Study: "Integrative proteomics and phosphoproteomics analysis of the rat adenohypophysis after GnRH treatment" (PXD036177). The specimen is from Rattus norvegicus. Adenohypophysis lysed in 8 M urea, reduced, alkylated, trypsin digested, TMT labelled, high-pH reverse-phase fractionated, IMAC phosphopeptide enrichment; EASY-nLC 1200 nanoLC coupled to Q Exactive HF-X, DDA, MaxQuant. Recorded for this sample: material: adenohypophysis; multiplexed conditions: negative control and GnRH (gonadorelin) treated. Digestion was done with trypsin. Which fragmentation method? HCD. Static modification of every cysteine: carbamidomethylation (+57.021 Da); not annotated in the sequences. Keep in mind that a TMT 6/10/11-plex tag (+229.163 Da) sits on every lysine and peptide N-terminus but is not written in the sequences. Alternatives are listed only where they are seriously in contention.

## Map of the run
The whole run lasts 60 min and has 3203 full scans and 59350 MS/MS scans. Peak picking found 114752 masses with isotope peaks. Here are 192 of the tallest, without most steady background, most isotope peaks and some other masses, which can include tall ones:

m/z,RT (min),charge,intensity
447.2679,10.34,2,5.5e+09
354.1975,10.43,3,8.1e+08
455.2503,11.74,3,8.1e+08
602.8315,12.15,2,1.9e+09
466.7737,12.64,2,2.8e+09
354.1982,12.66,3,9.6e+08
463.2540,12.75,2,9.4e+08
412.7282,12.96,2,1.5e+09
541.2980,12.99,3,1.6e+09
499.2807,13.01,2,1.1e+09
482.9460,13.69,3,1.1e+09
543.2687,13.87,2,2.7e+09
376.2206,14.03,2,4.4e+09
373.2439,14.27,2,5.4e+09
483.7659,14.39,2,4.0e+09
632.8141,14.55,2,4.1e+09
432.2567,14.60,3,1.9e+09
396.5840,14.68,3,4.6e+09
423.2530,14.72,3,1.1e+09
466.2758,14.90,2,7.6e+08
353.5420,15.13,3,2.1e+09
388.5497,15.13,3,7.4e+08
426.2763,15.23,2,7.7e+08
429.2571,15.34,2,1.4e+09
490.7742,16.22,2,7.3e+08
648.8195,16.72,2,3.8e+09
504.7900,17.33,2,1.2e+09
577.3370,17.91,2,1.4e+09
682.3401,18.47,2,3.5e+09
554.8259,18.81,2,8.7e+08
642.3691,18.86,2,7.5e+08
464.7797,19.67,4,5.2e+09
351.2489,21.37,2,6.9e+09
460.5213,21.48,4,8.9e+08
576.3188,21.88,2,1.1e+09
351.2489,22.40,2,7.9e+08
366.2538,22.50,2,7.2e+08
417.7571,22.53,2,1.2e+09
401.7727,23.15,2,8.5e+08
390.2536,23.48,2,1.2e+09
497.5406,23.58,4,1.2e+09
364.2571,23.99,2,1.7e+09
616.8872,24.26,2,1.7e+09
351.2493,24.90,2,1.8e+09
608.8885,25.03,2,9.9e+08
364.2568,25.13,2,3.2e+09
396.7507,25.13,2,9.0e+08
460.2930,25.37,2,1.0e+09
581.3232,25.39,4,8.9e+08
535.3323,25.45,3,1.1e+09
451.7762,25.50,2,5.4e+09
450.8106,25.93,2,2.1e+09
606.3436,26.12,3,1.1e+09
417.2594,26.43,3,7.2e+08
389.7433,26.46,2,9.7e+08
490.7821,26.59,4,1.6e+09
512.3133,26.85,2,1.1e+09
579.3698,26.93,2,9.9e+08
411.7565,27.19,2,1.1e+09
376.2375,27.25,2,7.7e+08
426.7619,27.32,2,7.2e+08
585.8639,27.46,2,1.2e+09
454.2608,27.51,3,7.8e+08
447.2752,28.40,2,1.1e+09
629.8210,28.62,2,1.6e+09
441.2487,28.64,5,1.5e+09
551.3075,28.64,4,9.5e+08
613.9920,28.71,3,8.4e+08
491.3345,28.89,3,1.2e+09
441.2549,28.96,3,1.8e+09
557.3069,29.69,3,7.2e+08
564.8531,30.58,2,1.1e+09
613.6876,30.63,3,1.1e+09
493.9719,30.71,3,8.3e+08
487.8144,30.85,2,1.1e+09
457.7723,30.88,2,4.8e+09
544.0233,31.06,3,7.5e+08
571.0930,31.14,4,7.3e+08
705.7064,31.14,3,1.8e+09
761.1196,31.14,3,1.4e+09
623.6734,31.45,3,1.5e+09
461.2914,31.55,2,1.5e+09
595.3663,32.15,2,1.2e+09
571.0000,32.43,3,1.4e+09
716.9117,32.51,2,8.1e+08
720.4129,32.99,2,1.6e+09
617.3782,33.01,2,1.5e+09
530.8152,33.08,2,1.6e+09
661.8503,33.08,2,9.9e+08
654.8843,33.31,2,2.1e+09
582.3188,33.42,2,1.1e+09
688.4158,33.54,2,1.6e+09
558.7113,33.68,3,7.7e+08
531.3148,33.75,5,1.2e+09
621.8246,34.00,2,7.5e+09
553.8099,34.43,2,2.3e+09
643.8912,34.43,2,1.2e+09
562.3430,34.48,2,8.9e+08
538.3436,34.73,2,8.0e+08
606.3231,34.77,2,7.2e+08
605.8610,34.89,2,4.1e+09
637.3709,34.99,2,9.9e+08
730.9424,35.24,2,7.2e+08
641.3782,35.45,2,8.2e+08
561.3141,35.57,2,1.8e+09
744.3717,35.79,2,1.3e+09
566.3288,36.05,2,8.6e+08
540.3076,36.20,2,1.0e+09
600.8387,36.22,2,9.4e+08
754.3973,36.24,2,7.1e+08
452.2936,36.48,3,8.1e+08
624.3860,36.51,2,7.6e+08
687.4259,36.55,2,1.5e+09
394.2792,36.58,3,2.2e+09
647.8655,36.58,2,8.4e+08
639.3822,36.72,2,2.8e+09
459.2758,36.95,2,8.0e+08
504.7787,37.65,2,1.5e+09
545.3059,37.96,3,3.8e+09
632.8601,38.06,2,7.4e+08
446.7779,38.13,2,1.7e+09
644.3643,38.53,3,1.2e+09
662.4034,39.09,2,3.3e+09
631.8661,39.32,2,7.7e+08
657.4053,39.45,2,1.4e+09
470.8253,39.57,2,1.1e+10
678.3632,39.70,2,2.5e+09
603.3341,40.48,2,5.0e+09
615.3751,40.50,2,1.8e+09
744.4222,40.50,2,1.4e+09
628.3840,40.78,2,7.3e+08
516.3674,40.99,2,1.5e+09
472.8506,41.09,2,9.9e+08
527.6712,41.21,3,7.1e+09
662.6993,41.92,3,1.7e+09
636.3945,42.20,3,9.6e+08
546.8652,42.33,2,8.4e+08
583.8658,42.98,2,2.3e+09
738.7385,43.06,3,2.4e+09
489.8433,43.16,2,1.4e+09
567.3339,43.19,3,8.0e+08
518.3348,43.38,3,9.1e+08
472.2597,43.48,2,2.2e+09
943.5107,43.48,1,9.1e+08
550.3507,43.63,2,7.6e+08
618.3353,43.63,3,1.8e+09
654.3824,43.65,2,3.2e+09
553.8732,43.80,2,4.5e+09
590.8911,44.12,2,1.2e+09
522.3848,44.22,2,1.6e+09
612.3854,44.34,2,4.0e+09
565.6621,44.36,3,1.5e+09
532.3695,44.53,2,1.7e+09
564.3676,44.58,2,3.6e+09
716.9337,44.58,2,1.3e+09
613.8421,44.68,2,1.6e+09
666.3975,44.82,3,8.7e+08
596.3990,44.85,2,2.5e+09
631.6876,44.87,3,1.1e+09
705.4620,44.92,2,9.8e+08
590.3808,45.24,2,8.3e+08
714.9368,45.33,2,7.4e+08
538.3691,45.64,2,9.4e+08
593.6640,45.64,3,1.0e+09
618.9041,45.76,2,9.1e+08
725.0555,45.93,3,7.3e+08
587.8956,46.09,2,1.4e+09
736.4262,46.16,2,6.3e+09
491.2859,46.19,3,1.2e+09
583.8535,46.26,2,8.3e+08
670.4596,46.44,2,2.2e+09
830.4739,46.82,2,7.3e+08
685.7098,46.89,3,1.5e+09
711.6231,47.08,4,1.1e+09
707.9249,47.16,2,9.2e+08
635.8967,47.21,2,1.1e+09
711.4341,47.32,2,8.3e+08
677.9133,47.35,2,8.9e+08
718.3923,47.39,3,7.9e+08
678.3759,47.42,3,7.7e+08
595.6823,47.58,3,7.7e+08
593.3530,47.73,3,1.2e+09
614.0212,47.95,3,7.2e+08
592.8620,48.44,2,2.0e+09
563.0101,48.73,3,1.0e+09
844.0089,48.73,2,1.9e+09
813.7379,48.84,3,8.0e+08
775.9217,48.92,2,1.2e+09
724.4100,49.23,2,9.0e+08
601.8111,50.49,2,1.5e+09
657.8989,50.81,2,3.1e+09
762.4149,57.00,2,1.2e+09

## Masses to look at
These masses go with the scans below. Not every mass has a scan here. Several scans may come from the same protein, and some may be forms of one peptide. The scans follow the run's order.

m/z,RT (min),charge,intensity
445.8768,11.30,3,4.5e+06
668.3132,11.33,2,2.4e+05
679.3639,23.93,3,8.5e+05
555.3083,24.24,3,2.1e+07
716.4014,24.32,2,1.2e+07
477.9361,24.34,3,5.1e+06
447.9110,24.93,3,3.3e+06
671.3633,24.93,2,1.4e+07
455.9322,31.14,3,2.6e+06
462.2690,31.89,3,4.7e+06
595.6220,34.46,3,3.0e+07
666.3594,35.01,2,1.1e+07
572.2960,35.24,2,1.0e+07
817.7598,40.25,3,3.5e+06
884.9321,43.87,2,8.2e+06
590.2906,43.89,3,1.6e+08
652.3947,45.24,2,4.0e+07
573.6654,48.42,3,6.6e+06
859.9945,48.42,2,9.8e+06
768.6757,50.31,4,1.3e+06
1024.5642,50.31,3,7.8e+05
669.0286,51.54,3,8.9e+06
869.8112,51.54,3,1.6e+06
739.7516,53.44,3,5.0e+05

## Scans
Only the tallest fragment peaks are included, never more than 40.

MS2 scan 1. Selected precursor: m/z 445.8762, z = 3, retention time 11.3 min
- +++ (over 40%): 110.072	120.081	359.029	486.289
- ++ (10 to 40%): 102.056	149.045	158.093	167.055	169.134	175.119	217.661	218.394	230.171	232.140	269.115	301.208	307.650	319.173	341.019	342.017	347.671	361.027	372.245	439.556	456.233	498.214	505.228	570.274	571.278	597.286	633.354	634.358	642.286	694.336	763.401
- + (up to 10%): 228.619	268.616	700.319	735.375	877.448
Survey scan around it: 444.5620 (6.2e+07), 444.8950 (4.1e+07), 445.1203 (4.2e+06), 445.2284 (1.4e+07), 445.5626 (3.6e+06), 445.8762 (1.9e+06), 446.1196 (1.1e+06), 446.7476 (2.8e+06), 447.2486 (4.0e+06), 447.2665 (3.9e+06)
Possible sequences:
#1 CDHPVCYR | 0.99
Explained peaks:
y1	175.119
y3	498.214
y4	597.286
y5	694.336
y5(2+)	347.671
b2	505.228
b3	642.286
y1-NH3	158.093
H immonium	110.072
cleaved tag	230.171

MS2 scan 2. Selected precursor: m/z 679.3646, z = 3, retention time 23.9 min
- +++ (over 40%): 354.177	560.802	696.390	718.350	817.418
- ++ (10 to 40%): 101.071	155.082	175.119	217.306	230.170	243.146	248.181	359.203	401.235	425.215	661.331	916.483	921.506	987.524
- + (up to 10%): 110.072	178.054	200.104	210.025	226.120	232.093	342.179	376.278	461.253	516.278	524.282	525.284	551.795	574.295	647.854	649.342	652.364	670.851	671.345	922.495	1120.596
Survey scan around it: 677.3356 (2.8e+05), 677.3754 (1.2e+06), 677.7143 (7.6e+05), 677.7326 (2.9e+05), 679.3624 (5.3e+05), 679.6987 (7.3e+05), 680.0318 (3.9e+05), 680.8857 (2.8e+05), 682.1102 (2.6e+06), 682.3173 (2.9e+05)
Possible sequences:
#1 GNPPTPGAQAVVGSSQPSR | 0.99
Explained peaks:
y1	175.119
y3	359.203
y5	574.295
y6	661.331
y7	718.350
y8	817.418
y9	916.483
y10	987.524
y14(2+)	670.851
b2	401.235
b5	696.390
b8	921.506
b10	1120.596
y3-NH3	342.179
int. PG	155.082
int. AQ	200.104
int. QP	226.120
int. GSS	232.093
int. PGAQ	354.177
int. PGAQA	425.215
int. PGAQAV	524.282
Q immonium	101.071
cleaved tag	230.170

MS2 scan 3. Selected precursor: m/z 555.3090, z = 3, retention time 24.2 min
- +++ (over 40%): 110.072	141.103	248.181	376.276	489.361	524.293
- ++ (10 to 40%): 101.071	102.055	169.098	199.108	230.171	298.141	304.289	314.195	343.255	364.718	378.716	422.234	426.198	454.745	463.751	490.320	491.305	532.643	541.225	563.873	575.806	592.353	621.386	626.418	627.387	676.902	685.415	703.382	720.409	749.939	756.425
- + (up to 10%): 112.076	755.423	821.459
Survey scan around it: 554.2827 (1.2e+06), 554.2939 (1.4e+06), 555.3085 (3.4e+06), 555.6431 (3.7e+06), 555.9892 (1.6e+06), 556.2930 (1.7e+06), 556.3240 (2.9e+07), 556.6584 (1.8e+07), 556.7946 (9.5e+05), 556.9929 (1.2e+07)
Possible sequences:
#1 IFHESTQTDK | 0.99
Explained peaks:
y1	376.276
y2	491.305
y3	592.353
y4	720.409
y5	821.459
y6(2+)	454.745
b1	343.255
b2	490.320
b3	627.387
b3(2+)	314.195
b4	756.425
b4(2+)	378.716
b5(2+)	422.234
y4-NH3	703.382
b6-H2O(2+)	463.751
Q immonium	101.071
E immonium	102.055
H immonium	110.072
cleaved tag	230.171

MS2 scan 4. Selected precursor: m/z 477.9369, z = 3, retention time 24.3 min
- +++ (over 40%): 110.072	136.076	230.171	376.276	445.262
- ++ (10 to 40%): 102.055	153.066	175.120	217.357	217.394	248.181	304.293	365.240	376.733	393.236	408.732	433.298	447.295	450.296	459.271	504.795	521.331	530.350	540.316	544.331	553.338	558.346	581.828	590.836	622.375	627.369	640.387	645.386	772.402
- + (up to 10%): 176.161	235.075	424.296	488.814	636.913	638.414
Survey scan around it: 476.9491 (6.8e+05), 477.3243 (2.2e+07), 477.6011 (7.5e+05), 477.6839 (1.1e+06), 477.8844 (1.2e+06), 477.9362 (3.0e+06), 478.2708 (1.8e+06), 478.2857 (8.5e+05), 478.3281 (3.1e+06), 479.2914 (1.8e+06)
Possible sequences:
#1 AGTVSM[Oxidation]YTK | 0.99
Explained peaks:
y1	376.276
y3	640.387
b4	558.346
y3-H2O	622.375
b5-H2O	627.369
a4	530.350
Y immonium	136.076
cleaved tag	230.171

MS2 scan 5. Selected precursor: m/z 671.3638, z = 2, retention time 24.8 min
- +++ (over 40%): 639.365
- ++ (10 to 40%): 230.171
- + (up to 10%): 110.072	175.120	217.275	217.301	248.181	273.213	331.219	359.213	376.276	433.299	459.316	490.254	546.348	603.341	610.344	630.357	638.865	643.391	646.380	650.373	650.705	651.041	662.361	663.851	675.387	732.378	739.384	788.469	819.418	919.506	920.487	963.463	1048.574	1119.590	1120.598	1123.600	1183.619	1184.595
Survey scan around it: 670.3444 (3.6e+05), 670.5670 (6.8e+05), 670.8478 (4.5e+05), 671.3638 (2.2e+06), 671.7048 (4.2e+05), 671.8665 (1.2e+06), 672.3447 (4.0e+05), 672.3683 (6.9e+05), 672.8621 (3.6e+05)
Possible sequences:
#1 EMIESM[Oxidation]K | 0.90
Explained peaks:
y1	376.276
y3	610.344
y4	739.384
b1	359.213
b2	490.254
b3	603.341
b4	732.378
b5	819.418
y2-CH4SO	459.316
y3-CH4SO	546.348
y4-CH4SO	675.387
y5-CH4SO	788.469
a1	331.219
prec-CH4SO(2+)	639.365
prec-H2O(2+)	662.361
cleaved tag	230.171

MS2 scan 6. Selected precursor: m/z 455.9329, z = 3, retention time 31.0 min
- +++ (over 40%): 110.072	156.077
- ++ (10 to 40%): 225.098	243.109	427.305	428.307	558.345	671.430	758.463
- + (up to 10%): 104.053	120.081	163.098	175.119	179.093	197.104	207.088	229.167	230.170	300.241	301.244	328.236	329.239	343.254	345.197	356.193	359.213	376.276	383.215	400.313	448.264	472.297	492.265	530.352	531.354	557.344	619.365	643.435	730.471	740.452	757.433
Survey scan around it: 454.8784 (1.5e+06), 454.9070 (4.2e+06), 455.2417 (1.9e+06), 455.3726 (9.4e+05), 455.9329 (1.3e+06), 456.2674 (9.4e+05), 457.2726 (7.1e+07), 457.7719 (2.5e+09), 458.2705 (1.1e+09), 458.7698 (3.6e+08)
Possible sequences:
#1 LEFENQK | 0.55
#2 EIFQNEK | 0.05
#3 another sequence or form | 0.40
More than one peptide fits the precursor and some of the fragments.
Explained peaks, taking the likeliest candidate:
y1	376.276
b1	343.254
b2	472.297
b3	619.365
F immonium	120.081
cleaved tag	230.170

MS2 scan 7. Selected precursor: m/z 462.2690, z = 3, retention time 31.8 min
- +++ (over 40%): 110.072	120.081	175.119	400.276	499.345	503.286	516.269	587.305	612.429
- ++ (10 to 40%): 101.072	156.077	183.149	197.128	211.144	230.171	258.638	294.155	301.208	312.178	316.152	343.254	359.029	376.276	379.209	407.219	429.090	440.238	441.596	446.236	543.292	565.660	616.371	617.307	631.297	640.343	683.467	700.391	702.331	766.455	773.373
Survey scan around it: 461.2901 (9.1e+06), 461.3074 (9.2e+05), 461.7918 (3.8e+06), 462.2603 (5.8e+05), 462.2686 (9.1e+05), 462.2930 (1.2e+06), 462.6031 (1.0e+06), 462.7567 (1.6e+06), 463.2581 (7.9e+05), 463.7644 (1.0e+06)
Possible sequences:
#1 AVVLAAN[Deamidated]HFGR | 0.99
Explained peaks:
y1	175.119
y3	379.209
y4	516.269
y4(2+)	258.638
y5	631.297
y5(2+)	316.152
y6	702.331
y7	773.373
b1	301.208
b2	400.276
b3	499.345
b4	612.429
b5	683.467
H immonium	110.072
F immonium	120.081
cleaved tag	230.171

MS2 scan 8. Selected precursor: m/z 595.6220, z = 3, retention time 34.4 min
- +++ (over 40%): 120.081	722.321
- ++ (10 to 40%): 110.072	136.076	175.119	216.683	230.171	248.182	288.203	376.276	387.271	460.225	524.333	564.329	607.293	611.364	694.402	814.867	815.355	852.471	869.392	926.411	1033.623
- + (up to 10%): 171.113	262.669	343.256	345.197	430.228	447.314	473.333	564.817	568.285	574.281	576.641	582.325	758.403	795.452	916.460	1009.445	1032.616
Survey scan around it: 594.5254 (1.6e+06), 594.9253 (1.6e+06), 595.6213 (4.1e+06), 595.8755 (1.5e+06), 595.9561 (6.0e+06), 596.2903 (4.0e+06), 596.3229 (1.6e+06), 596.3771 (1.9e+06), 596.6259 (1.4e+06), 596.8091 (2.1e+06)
Possible sequences:
#1 DDFDFGTM[Oxidation]SHVIR | 0.99
Explained peaks:
y1	175.119
y2	288.203
y3	387.271
y4	524.333
y4(2+)	262.669
y5	611.364
y6	758.403
y7(2+)	430.228
y8	916.460
b1	345.197
b2	460.225
b3	607.293
b4	722.321
b5	869.392
b6	926.411
y6-CH4SO	694.402
y7-CH4SO	795.452
y8-CH4SO	852.471
b7-H2O	1009.445
H immonium	110.072
F immonium	120.081
cleaved tag	230.171

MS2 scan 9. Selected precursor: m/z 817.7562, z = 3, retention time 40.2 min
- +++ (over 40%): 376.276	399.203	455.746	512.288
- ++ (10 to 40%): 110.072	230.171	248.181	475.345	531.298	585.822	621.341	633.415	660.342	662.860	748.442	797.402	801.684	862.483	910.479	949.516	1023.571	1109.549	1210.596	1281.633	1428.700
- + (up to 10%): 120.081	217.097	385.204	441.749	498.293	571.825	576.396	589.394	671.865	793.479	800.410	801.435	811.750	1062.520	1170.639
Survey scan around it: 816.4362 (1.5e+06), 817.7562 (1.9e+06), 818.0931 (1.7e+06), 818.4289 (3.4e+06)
Possible sequences:
#1 VSDEHLLFATCSNDGTVK | 0.99
Explained peaks:
y1	376.276
y2	475.345
y3	576.396
y4	633.415
y5	748.442
y6	862.483
y7	949.516
y8	1109.549
y9	1210.596
y10	1281.633
y11	1428.700
b3	531.298
b4	660.342
b5	797.402
b5(2+)	399.203
b6	910.479
b6(2+)	455.746
b7	1023.571
b7(2+)	512.288
b8	1170.639
b8(2+)	585.822
b9(2+)	621.341
b10(2+)	671.865
b10-H2O(2+)	662.860
prec-H2O(3+)	811.750
H immonium	110.072
F immonium	120.081
cleaved tag	230.171

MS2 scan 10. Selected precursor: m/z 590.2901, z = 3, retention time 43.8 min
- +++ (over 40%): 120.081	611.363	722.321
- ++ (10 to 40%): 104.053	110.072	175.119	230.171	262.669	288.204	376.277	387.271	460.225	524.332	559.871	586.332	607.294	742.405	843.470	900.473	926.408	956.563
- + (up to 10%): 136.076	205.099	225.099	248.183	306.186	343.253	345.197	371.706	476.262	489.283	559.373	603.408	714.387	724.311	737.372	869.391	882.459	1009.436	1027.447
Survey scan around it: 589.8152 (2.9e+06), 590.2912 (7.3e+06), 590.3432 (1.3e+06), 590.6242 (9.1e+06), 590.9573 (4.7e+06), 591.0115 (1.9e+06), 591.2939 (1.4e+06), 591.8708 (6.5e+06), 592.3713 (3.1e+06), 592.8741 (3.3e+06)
Relative to scan 8, this peptide measures about 16.00 Da lighter. Recurring here: that scan's b5, b6, y1, y2, y3, y4, y4(2+) and y5. Shifted by that mass: scan 8's y6 to 742.405, y8 to 900.473.
Possible sequences:
#1 DDFDFGTMSHVIR | 0.99
Explained peaks:
y1	175.119
y2	288.204
y3	387.271
y4	524.332
y4(2+)	262.669
y5	611.363
y5(2+)	306.186
y6	742.405
y6(2+)	371.706
y8	900.473
b1	345.197
b2	460.225
b3	607.294
b4	722.321
b5	869.391
b6	926.408
y8-H2O	882.459
int. FG	205.099
int. SH	225.099
M immonium	104.053
H immonium	110.072
F immonium	120.081
cleaved tag	230.171

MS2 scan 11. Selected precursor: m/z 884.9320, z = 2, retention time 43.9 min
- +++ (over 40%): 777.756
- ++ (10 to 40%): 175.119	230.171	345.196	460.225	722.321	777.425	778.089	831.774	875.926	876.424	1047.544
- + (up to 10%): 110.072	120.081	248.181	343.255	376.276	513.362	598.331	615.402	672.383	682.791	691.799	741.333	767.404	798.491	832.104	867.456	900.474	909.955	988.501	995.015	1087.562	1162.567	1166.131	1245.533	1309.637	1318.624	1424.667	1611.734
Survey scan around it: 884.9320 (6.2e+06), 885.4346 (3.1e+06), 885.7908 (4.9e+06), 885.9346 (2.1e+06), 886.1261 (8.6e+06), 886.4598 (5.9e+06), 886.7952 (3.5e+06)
Same neutral mass as scan 10, at another charge and at about the same time. Shared peaks include scan 10's b1, b2, b4, y1 and y8.
Possible sequences:
#1 DDFDFGTMSHVIR | 0.99
Explained peaks:
y1	175.119
y8	900.474
y9	1047.544
y10	1162.567
y11	1309.637
y12	1424.667
b1	345.196
b2	460.225
b4	722.321
b9	1245.533
b10(2+)	691.799
b11(2+)	741.333
b10-H2O(2+)	682.791
prec-H2O(2+)	875.926
prec-NH3(2+)	876.424
H immonium	110.072
F immonium	120.081
cleaved tag	230.171

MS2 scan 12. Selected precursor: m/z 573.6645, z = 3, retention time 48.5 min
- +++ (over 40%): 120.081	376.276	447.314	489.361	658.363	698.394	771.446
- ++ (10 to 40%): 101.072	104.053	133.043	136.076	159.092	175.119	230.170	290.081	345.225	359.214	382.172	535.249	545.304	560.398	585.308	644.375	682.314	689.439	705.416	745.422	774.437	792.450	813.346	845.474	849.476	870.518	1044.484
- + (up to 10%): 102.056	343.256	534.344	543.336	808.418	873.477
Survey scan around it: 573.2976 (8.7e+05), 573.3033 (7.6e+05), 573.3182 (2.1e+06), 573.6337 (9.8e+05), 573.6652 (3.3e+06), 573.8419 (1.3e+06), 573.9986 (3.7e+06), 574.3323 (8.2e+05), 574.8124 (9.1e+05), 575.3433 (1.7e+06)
Possible sequences:
#1 AEIDLVCELAK | 0.98
Explained peaks:
y1	376.276
y2	447.314
y3	560.398
y4	689.439
y4(2+)	345.225
y5	849.476
b3	543.336
b4	658.363
b5	771.446
b6	870.518
E immonium	102.056
C(cam) immonium	133.043
cleaved tag	230.170
Another precursor seems to contribute: EPELFQTVAEGLR [z=3] - y1 175.119, y5 545.304, b3 585.308, y6 644.375, b4 698.394, y7 745.422, y8 873.477

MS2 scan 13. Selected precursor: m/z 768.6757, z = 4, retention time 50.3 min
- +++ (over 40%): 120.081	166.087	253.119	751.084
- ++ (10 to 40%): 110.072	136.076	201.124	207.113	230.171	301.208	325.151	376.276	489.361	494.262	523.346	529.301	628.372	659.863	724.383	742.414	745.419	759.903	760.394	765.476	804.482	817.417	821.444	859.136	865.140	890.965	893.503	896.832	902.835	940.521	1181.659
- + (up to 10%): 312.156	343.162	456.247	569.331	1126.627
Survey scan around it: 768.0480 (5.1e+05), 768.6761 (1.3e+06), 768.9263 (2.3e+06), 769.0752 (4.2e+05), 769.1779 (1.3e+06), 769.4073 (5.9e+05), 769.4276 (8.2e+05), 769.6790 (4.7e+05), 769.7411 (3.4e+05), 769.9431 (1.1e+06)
Possible sequences:
#1 APMVNPTLGAHEADFLKPSGTLISF | 0.99
Explained peaks:
y1	166.087
y2	253.119
y7	724.383
y8	821.444
b1	301.208
b3	529.301
b4	628.372
b5	742.414
b7	940.521
b10	1181.659
b11(2+)	659.863
b13(2+)	759.903
b14(2+)	817.417
b17(3+)	751.084
b21(3+)	865.140
b22(3+)	902.835
int. IS	201.124
int. PSGT	343.162
int. PSGTL	456.247
int. PSGTLI	569.331
H immonium	110.072
F immonium	120.081
cleaved tag	230.171

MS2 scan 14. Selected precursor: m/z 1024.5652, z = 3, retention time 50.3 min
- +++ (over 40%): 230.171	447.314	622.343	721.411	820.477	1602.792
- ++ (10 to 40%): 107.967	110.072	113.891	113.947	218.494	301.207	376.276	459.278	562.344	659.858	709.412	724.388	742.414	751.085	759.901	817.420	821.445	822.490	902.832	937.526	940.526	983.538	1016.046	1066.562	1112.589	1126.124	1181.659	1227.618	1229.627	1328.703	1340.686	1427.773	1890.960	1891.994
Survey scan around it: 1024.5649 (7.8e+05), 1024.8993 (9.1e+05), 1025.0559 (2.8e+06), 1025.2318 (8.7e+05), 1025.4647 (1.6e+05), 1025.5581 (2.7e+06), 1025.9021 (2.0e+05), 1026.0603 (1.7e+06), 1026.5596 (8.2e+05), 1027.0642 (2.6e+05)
Same neutral mass as scan 13, in a different charge state and at about the same time. The peaks in common include that scan's b5, b7, b10, b11(2+), b13(2+), b14(2+), y7 and y8.
Possible sequences:
#1 APMVNPTLGAHEADFLKPSGTLISF | 0.90
Explained peaks:
y7	724.388
y8	821.445
b1	301.207
b5	742.414
b7	940.526
b10	1181.659
b11(2+)	659.858
b13(2+)	759.901
b14(2+)	817.420
b17(2+)	1126.124
y23-H2O(2+)	1328.703
H immonium	110.072
cleaved tag	230.171

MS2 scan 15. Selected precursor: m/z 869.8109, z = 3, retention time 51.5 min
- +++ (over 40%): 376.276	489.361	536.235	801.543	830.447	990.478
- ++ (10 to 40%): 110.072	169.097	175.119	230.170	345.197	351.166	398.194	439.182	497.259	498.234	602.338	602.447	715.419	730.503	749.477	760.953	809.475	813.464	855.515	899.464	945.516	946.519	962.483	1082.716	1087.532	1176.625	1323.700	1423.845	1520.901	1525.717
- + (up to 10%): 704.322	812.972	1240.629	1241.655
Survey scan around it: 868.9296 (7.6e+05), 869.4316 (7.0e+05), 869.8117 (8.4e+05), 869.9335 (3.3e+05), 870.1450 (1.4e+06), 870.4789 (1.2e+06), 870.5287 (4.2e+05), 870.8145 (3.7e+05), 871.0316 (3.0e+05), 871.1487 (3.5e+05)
Possible sequences:
#1 N[Deamidated]GSLLDCPPPEDPAIAQLLK | 0.99
Explained peaks:
y1	376.276
y2	489.361
y3	602.447
y4	730.503
y5	801.543
y8	1082.716
y11	1423.845
y12	1520.901
y12(2+)	760.953
y13(2+)	809.475
b1	345.197
b4	602.338
b5	715.419
b6	830.447
b7	990.478
b8	1087.532
b12	1525.717
a7	962.483
int. PA	169.097
int. PPED	439.182
int. PPPED	536.235
cleaved tag	230.170

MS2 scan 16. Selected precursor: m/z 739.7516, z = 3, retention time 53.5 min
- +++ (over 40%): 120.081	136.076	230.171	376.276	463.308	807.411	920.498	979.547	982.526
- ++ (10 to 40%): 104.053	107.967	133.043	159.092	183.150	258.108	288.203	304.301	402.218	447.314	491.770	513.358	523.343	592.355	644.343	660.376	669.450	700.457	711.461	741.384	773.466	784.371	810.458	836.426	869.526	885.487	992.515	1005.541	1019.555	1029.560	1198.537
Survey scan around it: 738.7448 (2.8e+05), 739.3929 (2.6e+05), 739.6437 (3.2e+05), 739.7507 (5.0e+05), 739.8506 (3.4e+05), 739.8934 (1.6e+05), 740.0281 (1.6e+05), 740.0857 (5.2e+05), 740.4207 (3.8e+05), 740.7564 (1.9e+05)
Possible sequences:
#1 TDTLLYSVLPPSVANELR | 0.90
Explained peaks:
y2	288.203
y8	885.487
y9	982.526
y9(2+)	491.770
b4	660.376
b5	773.466
b7-H2O	1005.541
Y immonium	136.076
cleaved tag	230.171

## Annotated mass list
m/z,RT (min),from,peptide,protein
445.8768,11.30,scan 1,CDHPVCYR,Zfp598
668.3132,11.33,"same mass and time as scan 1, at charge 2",CDHPVCYR,Zfp598
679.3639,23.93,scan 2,GNPPTPGAQAVVGSSQPSR,Zfp598
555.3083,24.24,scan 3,IFHESTQTDK,Mthfd1l
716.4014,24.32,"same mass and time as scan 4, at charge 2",AGTVSM[Oxidation]YTK,Nnt
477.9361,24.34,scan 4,AGTVSM[Oxidation]YTK,Nnt
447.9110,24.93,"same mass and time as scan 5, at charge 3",EMIESM[Oxidation]K,Nnt
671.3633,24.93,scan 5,EMIESM[Oxidation]K,Nnt
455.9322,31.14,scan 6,LEFENQK (uncertain),"Smc1a, if the peptide is right"
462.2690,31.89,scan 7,AVVLAAN[Deamidated]HFGR,Nnt
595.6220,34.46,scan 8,DDFDFGTM[Oxidation]SHVIR,Nnt
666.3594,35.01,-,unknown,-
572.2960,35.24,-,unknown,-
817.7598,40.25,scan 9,VSDEHLLFATCSNDGTVK,Pik3r4
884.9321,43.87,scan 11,DDFDFGTMSHVIR,Nnt
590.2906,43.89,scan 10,DDFDFGTMSHVIR,Nnt
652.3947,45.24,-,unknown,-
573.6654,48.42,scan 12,AEIDLVCELAK,Mthfd1l
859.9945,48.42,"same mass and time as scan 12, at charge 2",AEIDLVCELAK,Mthfd1l
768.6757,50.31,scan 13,APMVNPTLGAHEADFLKPSGTLISF,Nnt
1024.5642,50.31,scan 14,APMVNPTLGAHEADFLKPSGTLISF,Nnt
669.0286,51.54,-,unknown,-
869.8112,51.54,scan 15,N[Deamidated]GSLLDCPPPEDPAIAQLLK,Pik3r4
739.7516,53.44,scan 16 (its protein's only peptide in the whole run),TDTLLYSVLPPSVANELR,Gucy1b1 (rests on one peptide)

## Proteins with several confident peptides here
- Scans 1 and 2: 2 peptides of RING-type E3 ubiquitin transferase (Zfp598, D3ZR64). These scans cover residues 41-48 and 508-526 of its 905 residues.
- Scans 3 and 12: 2 peptides of Monofunctional C1-tetrahydrofolate synthase, mitochondrial (Mthfd1l, B2GUZ3). These scans cover residues 506-515 and 807-817 of its 977 residues.
- Scans 4, 5, 7, 8, 10, 11, 13 and 14: 5 peptides of proton-translocating NAD(P)(+) transhydrogenase (Nnt, A0A8I6A0P0). These scans cover residues 185-209, 258-268, 387-393, 467-479 and 518-526 of its 1141 residues.
- Scans 9 and 15: 2 peptides of Phosphoinositide 3-kinase regulatory subunit 4 (Pik3r4, P0C0R5). These scans cover residues 753-772 and 1001-1018 of its 1358 residues.